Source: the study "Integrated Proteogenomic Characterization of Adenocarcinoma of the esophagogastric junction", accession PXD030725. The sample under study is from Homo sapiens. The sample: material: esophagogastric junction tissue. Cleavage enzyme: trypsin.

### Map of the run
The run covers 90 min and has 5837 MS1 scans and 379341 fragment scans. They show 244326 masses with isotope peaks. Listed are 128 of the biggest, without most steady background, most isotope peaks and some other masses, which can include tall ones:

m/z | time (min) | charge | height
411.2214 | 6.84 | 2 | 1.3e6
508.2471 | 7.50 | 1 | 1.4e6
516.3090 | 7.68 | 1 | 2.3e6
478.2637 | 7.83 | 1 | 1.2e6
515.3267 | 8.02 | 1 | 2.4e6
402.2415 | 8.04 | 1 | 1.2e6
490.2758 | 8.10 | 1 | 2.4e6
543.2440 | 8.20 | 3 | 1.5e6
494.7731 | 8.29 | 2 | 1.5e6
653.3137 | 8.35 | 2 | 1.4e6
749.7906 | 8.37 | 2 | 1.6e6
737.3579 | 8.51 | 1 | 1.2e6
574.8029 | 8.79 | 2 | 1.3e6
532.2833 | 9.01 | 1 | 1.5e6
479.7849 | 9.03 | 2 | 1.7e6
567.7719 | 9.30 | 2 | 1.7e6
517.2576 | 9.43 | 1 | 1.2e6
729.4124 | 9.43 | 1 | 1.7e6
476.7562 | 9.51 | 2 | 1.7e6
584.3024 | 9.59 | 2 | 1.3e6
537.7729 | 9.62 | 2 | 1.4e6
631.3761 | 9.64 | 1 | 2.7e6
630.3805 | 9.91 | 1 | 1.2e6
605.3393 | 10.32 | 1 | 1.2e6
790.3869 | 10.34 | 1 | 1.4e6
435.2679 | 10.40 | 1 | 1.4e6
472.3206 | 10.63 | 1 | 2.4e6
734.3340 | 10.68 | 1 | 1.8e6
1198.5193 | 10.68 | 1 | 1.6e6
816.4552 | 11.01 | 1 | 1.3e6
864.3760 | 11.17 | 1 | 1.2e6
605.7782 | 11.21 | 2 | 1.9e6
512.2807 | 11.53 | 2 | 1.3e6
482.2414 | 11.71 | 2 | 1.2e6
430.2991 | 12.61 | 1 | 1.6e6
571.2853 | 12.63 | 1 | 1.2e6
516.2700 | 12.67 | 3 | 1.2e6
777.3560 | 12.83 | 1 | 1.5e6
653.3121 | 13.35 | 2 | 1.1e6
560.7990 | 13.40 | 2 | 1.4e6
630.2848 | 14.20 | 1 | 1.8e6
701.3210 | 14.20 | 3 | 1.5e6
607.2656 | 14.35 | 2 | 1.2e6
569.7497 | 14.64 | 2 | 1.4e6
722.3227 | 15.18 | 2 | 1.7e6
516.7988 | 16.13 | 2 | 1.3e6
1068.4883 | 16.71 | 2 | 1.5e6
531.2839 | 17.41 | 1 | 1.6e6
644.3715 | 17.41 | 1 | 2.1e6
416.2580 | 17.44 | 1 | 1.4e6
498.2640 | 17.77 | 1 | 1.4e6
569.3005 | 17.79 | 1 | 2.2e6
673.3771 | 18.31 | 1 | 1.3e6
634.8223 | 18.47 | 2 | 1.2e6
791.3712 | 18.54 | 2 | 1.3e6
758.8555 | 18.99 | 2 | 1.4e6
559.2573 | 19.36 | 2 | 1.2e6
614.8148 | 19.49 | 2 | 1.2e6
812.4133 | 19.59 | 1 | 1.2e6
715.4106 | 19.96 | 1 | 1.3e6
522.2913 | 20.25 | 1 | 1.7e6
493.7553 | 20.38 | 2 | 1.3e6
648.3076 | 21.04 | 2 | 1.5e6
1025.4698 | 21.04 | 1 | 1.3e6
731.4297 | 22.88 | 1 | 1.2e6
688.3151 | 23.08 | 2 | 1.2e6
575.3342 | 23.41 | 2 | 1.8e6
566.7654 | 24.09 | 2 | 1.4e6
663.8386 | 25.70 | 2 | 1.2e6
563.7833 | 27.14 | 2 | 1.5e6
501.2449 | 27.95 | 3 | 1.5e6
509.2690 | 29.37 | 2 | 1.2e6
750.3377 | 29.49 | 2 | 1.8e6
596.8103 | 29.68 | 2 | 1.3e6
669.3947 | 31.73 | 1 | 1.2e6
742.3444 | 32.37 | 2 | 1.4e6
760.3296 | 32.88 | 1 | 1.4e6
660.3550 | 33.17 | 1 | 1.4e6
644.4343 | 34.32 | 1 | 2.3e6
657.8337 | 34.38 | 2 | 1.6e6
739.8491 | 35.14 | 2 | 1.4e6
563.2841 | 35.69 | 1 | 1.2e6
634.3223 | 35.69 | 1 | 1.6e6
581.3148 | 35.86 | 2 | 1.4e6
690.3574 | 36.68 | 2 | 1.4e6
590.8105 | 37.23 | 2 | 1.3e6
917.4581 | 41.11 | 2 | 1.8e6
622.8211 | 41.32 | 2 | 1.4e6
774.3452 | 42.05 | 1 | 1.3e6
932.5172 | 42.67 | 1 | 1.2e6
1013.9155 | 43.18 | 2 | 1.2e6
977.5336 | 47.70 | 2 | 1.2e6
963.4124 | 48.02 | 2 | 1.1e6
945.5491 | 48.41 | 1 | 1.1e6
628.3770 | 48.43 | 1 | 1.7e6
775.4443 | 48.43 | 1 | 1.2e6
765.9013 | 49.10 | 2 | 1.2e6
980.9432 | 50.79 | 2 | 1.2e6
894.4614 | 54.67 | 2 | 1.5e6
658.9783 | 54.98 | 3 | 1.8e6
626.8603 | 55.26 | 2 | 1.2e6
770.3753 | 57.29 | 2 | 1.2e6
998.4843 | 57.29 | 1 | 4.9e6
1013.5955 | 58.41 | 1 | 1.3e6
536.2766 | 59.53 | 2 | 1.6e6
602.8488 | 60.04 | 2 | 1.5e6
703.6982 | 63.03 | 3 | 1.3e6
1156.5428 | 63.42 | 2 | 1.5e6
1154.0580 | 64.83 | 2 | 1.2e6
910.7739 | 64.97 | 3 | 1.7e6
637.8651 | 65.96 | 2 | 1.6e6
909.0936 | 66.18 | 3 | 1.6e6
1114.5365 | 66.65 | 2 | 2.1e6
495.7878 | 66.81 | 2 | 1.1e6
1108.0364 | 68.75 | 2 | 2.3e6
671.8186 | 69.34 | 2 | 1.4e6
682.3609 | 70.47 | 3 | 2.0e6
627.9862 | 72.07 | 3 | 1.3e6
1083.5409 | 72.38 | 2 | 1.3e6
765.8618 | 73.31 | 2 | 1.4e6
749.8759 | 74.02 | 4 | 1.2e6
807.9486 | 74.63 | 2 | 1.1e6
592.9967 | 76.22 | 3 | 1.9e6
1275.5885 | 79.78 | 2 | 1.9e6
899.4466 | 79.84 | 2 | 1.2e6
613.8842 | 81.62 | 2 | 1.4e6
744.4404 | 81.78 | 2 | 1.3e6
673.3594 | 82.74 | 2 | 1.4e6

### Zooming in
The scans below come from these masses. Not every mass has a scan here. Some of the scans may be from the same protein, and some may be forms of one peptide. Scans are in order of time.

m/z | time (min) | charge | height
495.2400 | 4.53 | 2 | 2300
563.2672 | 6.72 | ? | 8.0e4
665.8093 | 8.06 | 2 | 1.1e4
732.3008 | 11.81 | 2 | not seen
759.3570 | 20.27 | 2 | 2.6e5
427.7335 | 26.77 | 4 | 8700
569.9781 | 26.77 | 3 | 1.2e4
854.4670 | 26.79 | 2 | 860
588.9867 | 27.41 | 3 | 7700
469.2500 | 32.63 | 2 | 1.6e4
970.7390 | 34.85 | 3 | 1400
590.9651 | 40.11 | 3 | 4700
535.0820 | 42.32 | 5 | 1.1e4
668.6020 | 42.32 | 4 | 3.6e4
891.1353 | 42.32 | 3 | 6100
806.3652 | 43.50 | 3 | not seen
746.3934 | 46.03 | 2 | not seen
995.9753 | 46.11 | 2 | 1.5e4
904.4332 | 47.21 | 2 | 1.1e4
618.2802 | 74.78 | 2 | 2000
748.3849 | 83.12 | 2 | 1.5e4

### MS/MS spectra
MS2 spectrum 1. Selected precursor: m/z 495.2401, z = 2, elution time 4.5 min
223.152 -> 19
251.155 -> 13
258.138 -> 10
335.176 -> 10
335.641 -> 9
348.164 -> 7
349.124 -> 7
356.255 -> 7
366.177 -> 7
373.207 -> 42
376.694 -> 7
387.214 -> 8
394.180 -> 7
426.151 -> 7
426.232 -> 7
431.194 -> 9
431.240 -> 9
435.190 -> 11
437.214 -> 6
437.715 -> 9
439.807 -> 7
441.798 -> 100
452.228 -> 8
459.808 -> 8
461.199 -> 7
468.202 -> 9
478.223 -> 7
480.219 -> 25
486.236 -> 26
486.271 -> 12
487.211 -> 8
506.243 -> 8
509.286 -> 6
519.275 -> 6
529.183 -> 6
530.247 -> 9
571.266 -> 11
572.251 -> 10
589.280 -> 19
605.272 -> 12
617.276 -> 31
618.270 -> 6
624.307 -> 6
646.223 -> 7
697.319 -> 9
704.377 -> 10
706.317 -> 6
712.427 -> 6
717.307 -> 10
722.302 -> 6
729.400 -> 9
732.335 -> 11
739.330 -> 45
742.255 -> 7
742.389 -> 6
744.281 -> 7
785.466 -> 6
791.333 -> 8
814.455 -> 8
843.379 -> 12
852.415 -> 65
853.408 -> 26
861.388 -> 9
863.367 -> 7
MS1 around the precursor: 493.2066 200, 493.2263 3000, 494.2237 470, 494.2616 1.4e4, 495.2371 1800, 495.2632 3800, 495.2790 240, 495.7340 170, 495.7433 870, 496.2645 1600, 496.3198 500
Assignments:
y3	373.207
y5	624.307
y6	739.330
y7	852.415
b2	251.155
b3	366.177
b4	480.219
b5	617.276
b7	843.379
y6-NH3	722.302
b3-H2O	348.164
a2	223.152
a5	589.280
parent-H2O^2	486.236
Possible sequences:
1) HLDNHPEK [0.99]

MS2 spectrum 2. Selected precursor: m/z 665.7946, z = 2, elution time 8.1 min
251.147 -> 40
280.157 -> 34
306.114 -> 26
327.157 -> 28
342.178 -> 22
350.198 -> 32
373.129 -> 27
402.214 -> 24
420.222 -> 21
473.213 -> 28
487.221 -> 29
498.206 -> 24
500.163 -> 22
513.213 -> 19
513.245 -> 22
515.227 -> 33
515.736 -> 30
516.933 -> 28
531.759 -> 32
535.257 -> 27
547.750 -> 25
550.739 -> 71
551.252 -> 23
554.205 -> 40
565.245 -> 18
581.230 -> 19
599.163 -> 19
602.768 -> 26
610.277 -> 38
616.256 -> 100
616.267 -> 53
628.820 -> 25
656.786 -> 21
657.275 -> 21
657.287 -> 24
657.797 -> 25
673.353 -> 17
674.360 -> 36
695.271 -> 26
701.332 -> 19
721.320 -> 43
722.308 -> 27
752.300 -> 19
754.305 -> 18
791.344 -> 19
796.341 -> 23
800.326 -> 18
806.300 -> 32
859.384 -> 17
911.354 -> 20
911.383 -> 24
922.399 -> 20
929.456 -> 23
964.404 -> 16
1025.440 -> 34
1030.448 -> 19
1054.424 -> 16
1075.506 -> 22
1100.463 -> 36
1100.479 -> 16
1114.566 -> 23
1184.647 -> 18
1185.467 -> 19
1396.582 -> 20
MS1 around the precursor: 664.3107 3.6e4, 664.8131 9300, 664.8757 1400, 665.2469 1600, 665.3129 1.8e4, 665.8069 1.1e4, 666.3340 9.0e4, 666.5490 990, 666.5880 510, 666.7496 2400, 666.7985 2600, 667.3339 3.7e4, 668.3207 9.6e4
Assignments:
y4	420.222
y5	535.257
y7	721.320
y10^2	515.227
y11	1100.479
y11^2	550.739
y12^2	616.267
b5	473.213
b6	610.277
b8	796.341
b9	911.354
y4-H2O	402.214
b10-H2O	964.404
parent-H2O^2	656.786
parent-NH3^2	657.287
Possible sequences:
1) VMAGNHGEDAAMK [0.99]

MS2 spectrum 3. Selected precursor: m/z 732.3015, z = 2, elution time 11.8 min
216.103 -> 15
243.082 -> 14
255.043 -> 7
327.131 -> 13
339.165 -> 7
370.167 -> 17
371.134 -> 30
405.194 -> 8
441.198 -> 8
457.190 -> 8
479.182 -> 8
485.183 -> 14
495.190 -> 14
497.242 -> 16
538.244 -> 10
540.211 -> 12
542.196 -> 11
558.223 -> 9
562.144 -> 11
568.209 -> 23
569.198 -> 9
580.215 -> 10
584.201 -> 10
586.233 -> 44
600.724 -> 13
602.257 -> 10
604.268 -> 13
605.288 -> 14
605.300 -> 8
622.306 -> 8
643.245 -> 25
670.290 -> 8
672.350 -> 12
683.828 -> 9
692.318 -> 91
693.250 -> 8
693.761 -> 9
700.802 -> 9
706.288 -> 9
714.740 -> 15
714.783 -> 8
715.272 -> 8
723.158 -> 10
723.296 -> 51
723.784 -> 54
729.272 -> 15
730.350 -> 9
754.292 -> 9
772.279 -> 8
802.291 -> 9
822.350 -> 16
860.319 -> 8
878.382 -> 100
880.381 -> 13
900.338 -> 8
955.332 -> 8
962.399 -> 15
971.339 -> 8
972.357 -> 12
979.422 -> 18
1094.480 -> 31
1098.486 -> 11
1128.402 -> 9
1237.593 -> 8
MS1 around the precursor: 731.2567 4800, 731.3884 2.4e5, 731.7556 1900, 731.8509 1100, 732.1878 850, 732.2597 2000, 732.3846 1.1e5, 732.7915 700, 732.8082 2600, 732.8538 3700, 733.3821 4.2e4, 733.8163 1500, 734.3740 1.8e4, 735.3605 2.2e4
Assignments:
y6	605.288
y7	692.318
y9	878.382
y10	979.422
b2	243.082
b3	371.134
b4	485.183
b5	586.233
b6	643.245
b7	772.279
y10-NH3	962.399
y11-H2O^2	538.244
y12-H2O^2	602.257
b5-H2O	568.209
b5-NH3	569.198
b7-H2O	754.292
b9-NH3	971.339
parent-H2O^2	723.296
parent-NH3^2	723.784
Possible sequences:
1) [-17.0265]-QMQNTGESEASGNK [0.99]

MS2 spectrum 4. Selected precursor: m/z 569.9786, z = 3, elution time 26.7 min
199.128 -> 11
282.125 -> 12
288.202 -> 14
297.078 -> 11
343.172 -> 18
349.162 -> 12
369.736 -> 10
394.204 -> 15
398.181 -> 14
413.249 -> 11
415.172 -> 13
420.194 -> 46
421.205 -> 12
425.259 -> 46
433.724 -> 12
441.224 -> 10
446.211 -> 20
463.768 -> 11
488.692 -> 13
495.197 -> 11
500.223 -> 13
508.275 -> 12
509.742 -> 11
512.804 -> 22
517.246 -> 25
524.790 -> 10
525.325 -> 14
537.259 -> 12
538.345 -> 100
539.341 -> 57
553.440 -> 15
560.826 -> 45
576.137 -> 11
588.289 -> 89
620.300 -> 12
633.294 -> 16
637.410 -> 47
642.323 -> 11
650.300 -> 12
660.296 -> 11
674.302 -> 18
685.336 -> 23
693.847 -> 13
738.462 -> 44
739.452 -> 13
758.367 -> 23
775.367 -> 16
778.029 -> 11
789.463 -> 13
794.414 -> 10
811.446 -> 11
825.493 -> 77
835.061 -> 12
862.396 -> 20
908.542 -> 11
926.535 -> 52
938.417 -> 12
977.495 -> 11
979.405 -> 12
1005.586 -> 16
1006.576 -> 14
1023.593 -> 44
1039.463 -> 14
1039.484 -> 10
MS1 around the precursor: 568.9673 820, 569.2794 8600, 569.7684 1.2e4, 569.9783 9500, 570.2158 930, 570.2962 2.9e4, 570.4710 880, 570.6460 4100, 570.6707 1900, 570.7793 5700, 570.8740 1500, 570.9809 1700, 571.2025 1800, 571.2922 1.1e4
Assignments:
y2	288.202
y3	425.259
y4	538.345
y5	637.410
y6	738.462
y6^2	369.736
y7	825.493
y7^2	413.249
y8	926.535
y8^2	463.768
y9	1023.593
y10^2	560.826
b4	420.194
b5	517.246
b6	588.289
b7	685.336
b7^2	343.172
y8-H2O	908.542
y9-H2O	1005.586
y9-NH3	1006.576
b5-NH3	500.223
int. PHN	349.162
int. PHNP	446.211
Possible sequences:
1) APHNPAPPTSTVIHIR [0.99]

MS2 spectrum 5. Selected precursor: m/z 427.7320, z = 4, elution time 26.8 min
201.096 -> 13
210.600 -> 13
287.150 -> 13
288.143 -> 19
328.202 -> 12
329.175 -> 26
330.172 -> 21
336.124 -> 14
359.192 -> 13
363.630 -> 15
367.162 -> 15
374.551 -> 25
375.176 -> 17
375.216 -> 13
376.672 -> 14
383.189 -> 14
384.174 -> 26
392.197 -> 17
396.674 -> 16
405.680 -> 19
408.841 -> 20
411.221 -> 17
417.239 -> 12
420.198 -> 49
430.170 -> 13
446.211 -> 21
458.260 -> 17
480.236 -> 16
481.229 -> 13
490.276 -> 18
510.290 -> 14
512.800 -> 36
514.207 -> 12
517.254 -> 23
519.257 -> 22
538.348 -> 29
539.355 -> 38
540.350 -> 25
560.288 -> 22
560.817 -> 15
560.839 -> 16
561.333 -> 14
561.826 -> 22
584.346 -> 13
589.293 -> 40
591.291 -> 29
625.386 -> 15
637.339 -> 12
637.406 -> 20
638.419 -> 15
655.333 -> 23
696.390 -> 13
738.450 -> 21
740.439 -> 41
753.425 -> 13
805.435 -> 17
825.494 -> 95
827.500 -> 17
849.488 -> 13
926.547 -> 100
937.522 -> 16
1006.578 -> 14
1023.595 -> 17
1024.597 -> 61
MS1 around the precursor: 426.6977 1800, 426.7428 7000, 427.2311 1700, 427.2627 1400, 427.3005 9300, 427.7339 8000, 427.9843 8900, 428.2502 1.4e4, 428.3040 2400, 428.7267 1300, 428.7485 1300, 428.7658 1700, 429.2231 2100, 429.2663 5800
The same neutral mass as scan 4, at another charge and at about the same time. The peaks in common include that scan's b5, y4, y5, y6, y7, y8, y9 and y10^2.
Assignments:
y4	538.348
y5	637.406
y6	738.450
y7	825.494
y8	926.547
y9	1023.595
y10^2	560.817
b4	420.198
b4^2	210.600
b5	517.254
y9-NH3	1006.578
b3-H2O	288.143
b8-NH3^2	383.189
int. PHNP	446.211
Possible sequences:
1) APHNPAPPTSTVIHIR [0.99]

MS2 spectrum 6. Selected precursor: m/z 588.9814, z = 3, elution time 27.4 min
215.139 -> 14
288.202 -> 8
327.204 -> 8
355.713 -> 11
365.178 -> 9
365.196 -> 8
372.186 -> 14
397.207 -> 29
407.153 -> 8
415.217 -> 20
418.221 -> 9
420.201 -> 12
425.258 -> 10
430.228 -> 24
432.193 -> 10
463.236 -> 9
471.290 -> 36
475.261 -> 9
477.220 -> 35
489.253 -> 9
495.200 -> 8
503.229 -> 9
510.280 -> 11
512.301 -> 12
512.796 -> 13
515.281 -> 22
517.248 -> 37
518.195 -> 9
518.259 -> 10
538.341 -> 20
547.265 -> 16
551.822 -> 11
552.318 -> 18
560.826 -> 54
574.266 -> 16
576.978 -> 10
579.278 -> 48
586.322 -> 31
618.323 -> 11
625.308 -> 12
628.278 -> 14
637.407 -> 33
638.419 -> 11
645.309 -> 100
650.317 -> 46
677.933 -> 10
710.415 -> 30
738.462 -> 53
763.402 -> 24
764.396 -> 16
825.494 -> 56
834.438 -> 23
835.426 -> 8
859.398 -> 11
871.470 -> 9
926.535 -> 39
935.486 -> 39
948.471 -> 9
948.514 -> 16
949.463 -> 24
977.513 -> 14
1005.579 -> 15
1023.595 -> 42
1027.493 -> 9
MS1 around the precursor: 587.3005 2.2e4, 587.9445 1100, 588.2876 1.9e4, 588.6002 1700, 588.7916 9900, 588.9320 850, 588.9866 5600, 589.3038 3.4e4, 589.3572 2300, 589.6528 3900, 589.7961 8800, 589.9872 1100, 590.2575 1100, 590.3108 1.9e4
Against scan 4, the neutral mass is about 57.01 Da heavier. Shared peaks include that scan's y3, y4, y5, y6, y7, y8, y9 and y10^2. Shifted by that mass: scan 4's b5 to 574.266 (b6 here), b6 to 645.309 (b7 here).
Assignments:
y2	288.202
y3	425.258
y4	538.341
y5	637.407
y6	738.462
y7	825.494
y8	926.535
y9	1023.595
y9^2	512.301
y10^2	560.826
b5	477.220
b6	574.266
b7	645.309
b11	1027.493
y9-H2O	1005.579
y10-H2O^2	551.822
y10-NH3^2	552.318
b7-NH3	628.278
int. APHN	420.201
int. PHNPA	517.248
Possible sequences:
1) GAPHNPAPPTSTVIHIR [0.99]

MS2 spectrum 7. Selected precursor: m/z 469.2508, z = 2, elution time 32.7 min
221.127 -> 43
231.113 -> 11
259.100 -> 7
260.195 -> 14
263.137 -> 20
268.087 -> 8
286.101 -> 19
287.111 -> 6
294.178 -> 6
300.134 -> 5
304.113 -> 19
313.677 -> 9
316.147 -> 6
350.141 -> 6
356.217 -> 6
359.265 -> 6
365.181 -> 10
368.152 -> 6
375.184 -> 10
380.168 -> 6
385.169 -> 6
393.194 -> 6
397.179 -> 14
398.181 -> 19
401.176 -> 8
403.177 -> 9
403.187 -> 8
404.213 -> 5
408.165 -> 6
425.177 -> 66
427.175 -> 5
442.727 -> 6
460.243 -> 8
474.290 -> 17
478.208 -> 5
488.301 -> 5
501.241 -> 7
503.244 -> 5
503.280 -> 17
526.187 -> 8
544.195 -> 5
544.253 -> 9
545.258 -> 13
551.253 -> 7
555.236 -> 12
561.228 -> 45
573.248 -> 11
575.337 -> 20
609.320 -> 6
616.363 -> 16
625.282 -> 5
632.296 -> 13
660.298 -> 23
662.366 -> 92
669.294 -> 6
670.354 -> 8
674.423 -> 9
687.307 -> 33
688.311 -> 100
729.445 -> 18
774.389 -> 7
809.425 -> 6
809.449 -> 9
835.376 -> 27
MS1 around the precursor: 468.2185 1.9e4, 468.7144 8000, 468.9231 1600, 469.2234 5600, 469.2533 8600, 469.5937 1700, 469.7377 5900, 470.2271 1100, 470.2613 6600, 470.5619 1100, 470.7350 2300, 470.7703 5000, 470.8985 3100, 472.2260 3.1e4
Assignments:
y2	260.195
y3	359.265
y4	474.290
y5	575.337
y6	662.366
y7	809.449
b5-H2O	561.228
b6-H2O	660.298
parent-H2O^2	460.243
int. STD-H2O	286.101
int. STD	304.113
int. TDV	316.147
Possible sequences:
1) QFSTDVLK [0.99]

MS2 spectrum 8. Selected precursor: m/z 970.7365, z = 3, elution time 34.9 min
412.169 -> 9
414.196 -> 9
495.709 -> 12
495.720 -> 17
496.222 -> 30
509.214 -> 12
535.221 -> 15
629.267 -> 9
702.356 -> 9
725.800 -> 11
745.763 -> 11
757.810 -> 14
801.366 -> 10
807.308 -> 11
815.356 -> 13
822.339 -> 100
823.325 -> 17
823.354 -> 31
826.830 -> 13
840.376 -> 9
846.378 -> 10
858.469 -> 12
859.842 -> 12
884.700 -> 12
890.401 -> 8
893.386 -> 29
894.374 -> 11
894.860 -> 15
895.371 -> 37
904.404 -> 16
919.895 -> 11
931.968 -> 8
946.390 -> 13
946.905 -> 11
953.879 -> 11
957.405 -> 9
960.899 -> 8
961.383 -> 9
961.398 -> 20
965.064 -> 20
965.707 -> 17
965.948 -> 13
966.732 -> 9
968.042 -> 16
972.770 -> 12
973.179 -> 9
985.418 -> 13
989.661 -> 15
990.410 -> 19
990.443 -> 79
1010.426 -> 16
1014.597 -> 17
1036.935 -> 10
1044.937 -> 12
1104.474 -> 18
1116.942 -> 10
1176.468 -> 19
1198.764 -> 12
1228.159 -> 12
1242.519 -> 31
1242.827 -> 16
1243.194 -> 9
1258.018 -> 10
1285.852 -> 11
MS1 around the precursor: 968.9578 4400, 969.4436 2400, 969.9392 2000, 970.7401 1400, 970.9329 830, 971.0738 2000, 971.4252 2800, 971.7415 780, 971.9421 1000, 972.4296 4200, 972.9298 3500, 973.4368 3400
Assignments:
y4	509.214
y7	822.339
y8	893.386
y9	990.443
y9^2	495.720
y10	1104.474
y13^2	725.800
y15^2	826.830
b17^2	960.899
b19^2	1044.937
b16-H2O^2	894.860
b16-NH3^2	895.371
parent-NH3^3	965.064
Possible sequences:
1) AYEHALQDC[+57.0215]LGDSC[+57.0215]VSNPAPTDSC[+57.0215]SR [0.90]

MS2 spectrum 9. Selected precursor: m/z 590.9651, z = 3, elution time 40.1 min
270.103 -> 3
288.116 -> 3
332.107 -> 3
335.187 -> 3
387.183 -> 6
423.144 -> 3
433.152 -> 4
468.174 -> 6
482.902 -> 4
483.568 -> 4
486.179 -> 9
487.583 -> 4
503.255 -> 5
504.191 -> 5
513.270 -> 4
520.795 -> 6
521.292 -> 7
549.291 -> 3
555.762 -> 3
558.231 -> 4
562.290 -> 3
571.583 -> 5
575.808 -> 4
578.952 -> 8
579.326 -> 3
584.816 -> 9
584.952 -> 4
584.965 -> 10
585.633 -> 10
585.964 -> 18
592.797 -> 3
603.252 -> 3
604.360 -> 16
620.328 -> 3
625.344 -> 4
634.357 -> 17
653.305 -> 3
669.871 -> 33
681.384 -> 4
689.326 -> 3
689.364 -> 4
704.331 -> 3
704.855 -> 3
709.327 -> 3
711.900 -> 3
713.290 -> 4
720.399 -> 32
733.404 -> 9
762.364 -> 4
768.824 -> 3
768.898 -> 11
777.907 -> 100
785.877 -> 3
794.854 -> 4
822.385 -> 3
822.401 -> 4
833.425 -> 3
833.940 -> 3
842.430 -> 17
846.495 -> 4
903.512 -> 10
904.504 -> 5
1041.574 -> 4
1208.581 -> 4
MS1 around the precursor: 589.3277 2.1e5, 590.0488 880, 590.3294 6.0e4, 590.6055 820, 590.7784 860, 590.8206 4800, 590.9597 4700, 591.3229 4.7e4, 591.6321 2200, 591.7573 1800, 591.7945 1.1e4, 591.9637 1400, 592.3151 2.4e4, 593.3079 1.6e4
Assignments:
y6	604.360
y7	733.404
y8	846.495
y9	903.512
y10^2	520.795
y11^2	584.816
y12^2	634.357
y13^2	669.871
y14^2	720.399
y15^2	777.907
y16^2	842.430
b3	332.107
b4	433.152
b5	504.191
b6	603.252
y11-H2O^2	575.808
y12-H2O^2	625.344
y15-H2O^2	768.898
y16-H2O^2	833.425
b5-H2O	486.179
b14-NH3^2	704.331
parent-H2O^3	584.965
int. DTA	288.116
int. DTAV	387.183
y10^2 13C	521.292
Possible sequences:
1) SEDTAVQHGLEGLSISK [0.99]

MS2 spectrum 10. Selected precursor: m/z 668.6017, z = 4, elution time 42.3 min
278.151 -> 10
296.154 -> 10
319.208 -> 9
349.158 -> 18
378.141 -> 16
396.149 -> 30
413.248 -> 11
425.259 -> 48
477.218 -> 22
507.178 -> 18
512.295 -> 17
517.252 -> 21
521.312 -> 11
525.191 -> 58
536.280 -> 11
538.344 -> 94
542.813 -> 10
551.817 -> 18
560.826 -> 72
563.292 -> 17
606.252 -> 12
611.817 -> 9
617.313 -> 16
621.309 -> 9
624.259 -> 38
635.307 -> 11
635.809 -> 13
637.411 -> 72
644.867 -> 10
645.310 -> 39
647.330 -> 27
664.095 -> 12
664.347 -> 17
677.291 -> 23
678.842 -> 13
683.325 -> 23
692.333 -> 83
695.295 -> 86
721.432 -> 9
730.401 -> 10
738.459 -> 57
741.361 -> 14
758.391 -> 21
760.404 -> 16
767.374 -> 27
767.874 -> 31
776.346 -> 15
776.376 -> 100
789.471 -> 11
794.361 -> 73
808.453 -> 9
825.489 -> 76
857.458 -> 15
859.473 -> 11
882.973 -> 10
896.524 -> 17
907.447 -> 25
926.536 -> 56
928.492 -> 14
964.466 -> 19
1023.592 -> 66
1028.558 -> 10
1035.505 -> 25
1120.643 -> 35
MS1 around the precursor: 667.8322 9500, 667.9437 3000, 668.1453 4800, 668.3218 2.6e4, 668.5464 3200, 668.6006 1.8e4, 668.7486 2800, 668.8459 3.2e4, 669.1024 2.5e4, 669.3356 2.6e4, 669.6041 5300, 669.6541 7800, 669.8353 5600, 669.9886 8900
Compared with scan 6, this peptide measures about 906.46 Da heavier. The peaks in common include scan 6's y4, y5, y6, y7, y8, y9, y9^2 and y10^2.
Assignments:
y3	425.259
y4	538.344
y5	637.411
y5^2	319.208
y6	738.459
y7	825.489
y7^2	413.248
y8	926.536
y9	1023.592
y9^2	512.295
y10	1120.643
y10^2	560.826
y12^2	644.867
y17^2	882.973
b3	396.149
b4	525.191
b5	624.259
b6	695.295
b7	794.361
b8	907.447
b9	964.466
b10	1035.505
b12^2	635.307
b13^2	692.333
b15^2	776.376
b19^3	645.310
y4-NH3	521.312
y6-NH3	721.432
y10-H2O^2	551.817
b3-H2O	378.141
b4-H2O	507.178
b5-H2O	606.252
b6-H2O	677.291
b7-H2O	776.346
b13-H2O^2	683.325
b15-H2O^2	767.374
parent-H2O^4	664.095
parent-NH3^4	664.347
int. PHN	349.158
int. PHNPA	517.252
b12^2 13C	635.809
b15-H2O^2 13C	767.874
Possible sequences:
1) EEHEVAVLGAPHNPAPPTSTVIHIR [0.99]

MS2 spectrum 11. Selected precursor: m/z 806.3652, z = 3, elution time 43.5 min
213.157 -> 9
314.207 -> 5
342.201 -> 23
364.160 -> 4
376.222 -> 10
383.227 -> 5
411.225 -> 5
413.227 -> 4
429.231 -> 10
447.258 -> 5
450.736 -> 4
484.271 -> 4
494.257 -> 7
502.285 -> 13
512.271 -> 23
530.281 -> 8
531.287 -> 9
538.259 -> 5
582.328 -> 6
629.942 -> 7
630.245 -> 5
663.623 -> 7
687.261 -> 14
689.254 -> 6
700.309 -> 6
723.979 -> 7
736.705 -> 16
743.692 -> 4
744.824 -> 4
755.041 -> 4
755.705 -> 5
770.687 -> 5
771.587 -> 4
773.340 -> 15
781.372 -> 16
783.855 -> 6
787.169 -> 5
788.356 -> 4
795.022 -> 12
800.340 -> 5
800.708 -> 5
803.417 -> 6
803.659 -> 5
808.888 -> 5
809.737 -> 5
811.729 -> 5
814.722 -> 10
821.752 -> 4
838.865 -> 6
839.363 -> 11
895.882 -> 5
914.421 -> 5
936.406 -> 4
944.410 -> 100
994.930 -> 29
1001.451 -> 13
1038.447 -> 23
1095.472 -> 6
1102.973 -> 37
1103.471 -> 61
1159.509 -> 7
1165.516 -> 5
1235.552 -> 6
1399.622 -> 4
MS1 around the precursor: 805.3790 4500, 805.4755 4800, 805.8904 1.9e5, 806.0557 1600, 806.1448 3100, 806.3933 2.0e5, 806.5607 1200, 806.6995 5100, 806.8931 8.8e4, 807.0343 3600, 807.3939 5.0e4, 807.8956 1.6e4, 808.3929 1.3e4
Assignments:
y5	687.261
y6	800.340
y13^2	838.865
y14^2	895.882
y15^2	944.410
y16^2	994.930
y17^2	1038.447
y18^2	1102.973
y19^2	1159.509
y19^3	773.340
b2	213.157
b3	342.201
b4	429.231
b5	530.281
b4-H2O	411.225
b5-H2O	512.271
b8-NH3	839.363
a3	314.207
a5	502.285
y18^2 13C	1103.471
Possible sequences:
1) VLESTPNN[+0.9840]GYLYHQIGC[+57.0215]C[+57.0215]YK [0.90]
2) VLESTPNNGYLYHQ[+0.9840]IGC[+57.0215]C[+57.0215]YK [0.05]
The site of the modification is ambiguous.

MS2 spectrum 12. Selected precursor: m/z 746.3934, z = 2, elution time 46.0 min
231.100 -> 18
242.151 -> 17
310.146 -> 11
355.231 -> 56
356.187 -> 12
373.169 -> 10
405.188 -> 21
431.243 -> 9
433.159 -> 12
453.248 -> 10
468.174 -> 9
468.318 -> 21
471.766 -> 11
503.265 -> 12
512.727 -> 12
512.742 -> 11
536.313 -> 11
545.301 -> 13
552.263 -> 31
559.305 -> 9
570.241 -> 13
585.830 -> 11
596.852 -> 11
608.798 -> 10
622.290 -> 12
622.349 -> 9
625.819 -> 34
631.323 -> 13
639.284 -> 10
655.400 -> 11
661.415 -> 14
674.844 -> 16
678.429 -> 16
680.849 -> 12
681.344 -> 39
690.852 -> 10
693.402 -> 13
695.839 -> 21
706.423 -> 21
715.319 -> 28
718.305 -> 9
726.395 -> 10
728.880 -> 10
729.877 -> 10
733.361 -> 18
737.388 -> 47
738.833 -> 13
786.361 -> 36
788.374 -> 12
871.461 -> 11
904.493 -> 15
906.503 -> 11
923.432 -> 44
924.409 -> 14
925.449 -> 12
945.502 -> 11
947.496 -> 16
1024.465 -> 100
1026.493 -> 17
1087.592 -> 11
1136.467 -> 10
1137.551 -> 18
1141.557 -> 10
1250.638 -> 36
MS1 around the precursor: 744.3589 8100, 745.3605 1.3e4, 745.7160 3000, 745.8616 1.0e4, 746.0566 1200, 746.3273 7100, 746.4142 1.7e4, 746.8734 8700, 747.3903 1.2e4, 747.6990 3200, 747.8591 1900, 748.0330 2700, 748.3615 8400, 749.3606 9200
Assignments:
y4	552.263
y5	715.319
y6	786.361
y7	923.432
y8	1024.465
y8^2	512.742
y9	1137.551
y10	1250.638
y10^2	625.819
b2	242.151
b3	355.231
b4	468.318
b6	706.423
b9	1087.592
y11-H2O^2	680.849
y11-NH3^2	681.344
a6	678.429
parent-H2O^2	737.388
Possible sequences:
1) LQLITHAYFEEK [0.99]

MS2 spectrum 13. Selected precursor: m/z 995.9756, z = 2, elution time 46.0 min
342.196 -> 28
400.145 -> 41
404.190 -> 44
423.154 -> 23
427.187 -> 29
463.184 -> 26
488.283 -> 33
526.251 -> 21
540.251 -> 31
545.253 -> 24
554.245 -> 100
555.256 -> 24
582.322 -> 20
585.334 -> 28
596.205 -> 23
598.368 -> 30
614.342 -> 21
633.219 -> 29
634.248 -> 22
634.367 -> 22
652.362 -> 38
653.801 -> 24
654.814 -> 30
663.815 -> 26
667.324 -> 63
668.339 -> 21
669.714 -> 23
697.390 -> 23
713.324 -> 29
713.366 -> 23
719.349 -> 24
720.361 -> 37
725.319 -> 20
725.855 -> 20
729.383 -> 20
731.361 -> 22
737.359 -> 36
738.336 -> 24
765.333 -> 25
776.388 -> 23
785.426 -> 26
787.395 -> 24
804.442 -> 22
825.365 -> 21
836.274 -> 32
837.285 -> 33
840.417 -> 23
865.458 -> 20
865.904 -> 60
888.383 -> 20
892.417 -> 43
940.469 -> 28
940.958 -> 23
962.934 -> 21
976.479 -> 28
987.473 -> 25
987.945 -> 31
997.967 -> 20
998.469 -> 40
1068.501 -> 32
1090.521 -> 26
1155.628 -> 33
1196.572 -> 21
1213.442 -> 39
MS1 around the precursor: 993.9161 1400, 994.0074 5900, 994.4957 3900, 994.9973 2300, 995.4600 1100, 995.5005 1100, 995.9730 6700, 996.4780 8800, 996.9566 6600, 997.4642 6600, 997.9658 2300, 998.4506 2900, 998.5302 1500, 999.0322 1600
Assignments:
y4	488.283
y6	731.361
y9	1068.501
y10	1196.572
y12^2	719.349
y14^2	840.417
y16^2	940.469
b5	554.245
b6	667.324
y6-H2O	713.366
y9-NH3^2	526.251
y11-H2O^2	653.801
b4-H2O	423.154
parent-NH3^2	987.473
Possible sequences:
1) [-17.0265]-QAEELIQQEHADQAEIR [0.99]

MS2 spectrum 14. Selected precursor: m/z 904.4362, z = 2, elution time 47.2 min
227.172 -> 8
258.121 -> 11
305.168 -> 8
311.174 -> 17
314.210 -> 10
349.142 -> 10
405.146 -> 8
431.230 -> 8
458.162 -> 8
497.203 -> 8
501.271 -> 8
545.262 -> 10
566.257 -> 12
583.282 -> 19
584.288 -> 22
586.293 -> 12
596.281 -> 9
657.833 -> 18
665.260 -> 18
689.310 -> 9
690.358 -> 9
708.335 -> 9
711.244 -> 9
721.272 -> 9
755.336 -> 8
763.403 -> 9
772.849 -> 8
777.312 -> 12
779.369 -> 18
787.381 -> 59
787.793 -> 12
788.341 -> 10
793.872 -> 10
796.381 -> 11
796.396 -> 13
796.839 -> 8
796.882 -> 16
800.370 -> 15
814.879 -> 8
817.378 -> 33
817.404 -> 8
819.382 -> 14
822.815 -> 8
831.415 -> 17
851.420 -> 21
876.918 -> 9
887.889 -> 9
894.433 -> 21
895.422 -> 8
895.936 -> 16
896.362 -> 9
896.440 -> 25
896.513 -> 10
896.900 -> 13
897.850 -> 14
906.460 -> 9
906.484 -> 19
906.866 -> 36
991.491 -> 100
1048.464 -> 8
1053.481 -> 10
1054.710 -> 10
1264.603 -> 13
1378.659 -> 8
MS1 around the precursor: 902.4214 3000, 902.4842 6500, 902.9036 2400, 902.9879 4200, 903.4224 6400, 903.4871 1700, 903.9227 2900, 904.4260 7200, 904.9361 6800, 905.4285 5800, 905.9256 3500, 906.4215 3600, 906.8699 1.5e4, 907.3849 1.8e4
Assignments:
y7	894.433
y8	991.491
y14^2	787.381
b4	431.230
b5	545.262
b7	689.310
b8	817.378
y6-H2O	779.369
b8-NH3	800.370
b9-H2O	896.440
parent-H2O^2	895.422
parent-NH3^2	895.936
int. PVNSGQ	583.282
Possible sequences:
1) FSPVNSGQPPNYEMLK [0.65]

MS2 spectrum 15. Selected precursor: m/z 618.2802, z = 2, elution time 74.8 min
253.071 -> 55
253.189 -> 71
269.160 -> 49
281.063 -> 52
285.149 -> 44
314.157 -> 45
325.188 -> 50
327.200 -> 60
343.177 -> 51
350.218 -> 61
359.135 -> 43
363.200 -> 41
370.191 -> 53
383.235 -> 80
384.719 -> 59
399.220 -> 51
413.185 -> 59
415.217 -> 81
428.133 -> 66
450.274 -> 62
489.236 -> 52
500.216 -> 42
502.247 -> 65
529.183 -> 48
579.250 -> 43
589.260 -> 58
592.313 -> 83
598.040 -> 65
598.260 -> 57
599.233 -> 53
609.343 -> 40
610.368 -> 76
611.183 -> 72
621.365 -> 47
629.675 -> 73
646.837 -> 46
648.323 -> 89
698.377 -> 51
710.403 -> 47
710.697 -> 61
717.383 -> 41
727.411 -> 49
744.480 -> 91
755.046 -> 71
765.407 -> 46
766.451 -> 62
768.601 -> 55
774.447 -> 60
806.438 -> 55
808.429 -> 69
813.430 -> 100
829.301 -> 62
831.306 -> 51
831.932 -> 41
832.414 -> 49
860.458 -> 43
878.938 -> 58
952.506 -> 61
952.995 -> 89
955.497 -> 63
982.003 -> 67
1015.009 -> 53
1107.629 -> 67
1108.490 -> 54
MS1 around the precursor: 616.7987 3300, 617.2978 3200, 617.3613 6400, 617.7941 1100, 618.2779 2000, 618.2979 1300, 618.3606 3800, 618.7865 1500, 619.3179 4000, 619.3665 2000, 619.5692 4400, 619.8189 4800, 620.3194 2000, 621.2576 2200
Assignments:
y6	808.429
y7	955.497
b3	428.133
b4	529.183
b6	829.301
a2	253.071
Possible sequences:
1) C[+39.9949]HFTWNLFK [0.40]

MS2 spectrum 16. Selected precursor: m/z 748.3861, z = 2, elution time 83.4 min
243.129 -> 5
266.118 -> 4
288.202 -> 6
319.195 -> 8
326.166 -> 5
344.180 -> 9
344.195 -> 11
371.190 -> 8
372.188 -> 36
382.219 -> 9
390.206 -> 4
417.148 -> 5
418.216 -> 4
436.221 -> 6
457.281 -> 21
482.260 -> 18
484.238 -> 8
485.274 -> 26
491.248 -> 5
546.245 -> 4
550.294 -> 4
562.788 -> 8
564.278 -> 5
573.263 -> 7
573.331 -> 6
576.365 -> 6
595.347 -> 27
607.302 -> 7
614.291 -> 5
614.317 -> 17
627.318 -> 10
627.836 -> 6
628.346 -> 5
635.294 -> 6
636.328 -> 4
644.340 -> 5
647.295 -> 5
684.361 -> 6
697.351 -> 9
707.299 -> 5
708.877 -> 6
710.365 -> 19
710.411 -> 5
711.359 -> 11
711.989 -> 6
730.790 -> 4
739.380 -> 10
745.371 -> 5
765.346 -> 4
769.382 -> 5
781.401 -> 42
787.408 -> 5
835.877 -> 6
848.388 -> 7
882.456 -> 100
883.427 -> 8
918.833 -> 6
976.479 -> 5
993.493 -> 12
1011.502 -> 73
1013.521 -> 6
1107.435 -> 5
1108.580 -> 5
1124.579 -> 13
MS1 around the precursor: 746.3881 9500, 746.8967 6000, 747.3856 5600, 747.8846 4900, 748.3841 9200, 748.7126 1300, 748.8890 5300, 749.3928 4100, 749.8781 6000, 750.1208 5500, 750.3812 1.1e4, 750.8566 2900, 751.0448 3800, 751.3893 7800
Assignments:
y3	319.195
y4	482.260
y5	595.347
y6	710.365
y7	781.401
y8	882.456
y9	1011.502
y10	1124.579
y10^2	562.788
y11^2	636.328
b3	372.188
b4	485.274
b5	614.317
y9-H2O	993.493
y11-H2O^2	627.318
y12-NH3^2	684.361
b6-H2O	697.351
b7-NH3	769.382
b8-H2O	883.427
a3	344.195
a4	457.281
parent-H2O^2	739.380
int. LET	344.180
int. FLET	491.248
Possible sequences:
1) [-17.0265]-QLFLETADLYATK [0.99]

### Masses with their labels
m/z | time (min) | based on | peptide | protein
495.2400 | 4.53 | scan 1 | HLDNHPEK | IFIT3
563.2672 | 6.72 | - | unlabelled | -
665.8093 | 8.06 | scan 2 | VMAGNHGEDAAMK | AVL9
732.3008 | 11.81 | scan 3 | [-17.0265]-QMQNTGESEASGNK | IFIT3
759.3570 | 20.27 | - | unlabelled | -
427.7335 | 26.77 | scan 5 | APHNPAPPTSTVIHIR | IFITM3
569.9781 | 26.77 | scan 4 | APHNPAPPTSTVIHIR | IFITM3
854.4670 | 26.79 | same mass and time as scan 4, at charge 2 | APHNPAPPTSTVIHIR | IFITM3
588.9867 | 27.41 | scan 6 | GAPHNPAPPTSTVIHIR | IFITM3
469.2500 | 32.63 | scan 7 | QFSTDVLK | IFIT3
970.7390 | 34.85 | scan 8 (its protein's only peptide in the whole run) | AYEHALQDC[+57.0215]LGDSC[+57.0215]VSNPAPTDSC[+57.0215]SR | NRDE2 (rests on one peptide)
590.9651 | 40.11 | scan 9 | SEDTAVQHGLEGLSISK | IFIT3
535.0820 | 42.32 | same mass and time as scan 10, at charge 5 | EEHEVAVLGAPHNPAPPTSTVIHIR | IFITM3
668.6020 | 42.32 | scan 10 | EEHEVAVLGAPHNPAPPTSTVIHIR | IFITM3
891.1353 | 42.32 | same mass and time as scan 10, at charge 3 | EEHEVAVLGAPHNPAPPTSTVIHIR | IFITM3
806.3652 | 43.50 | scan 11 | VLESTPNN[+0.9840]GYLYHQIGC[+57.0215]C[+57.0215]YK (site uncertain) | IFIT3
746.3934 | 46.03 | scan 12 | LQLITHAYFEEK | AVL9
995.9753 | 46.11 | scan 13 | [-17.0265]-QAEELIQQEHADQAEIR | IFIT3
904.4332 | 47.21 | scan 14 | FSPVNSGQPPNYEMLK (uncertain) | IFITM3 (or a close relative), if the peptide is right
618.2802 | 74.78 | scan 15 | C[+39.9949]HFTWNLFK (only a guess) | IFIT3, if the peptide is right
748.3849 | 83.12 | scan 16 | [-17.0265]-QLFLETADLYATK | GPR89A

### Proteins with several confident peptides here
- Scans 1, 3, 7, 9, 11 and 13: 6 peptides of Interferon-induced protein with tetratricopeptide repeats 3 (IFIT3, O14879). These scans cover residues 76-92, 182-197, 267-286, 291-304 and 374-390 of its 490 residues. Scan 15 may belong here too.
- Scans 2 and 12: 2 peptides of Late secretory pathway protein AVL9 homolog (AVL9, Q8NBF6). These scans cover residues 134-145 and 280-292 of its 648 residues.
- Scans 4, 5, 6 and 10: 3 peptides of Interferon-induced transmembrane protein 3 (IFITM3, Q01628). These scans cover residues 25-49 of its 133 residues. Scan 14 may belong here too.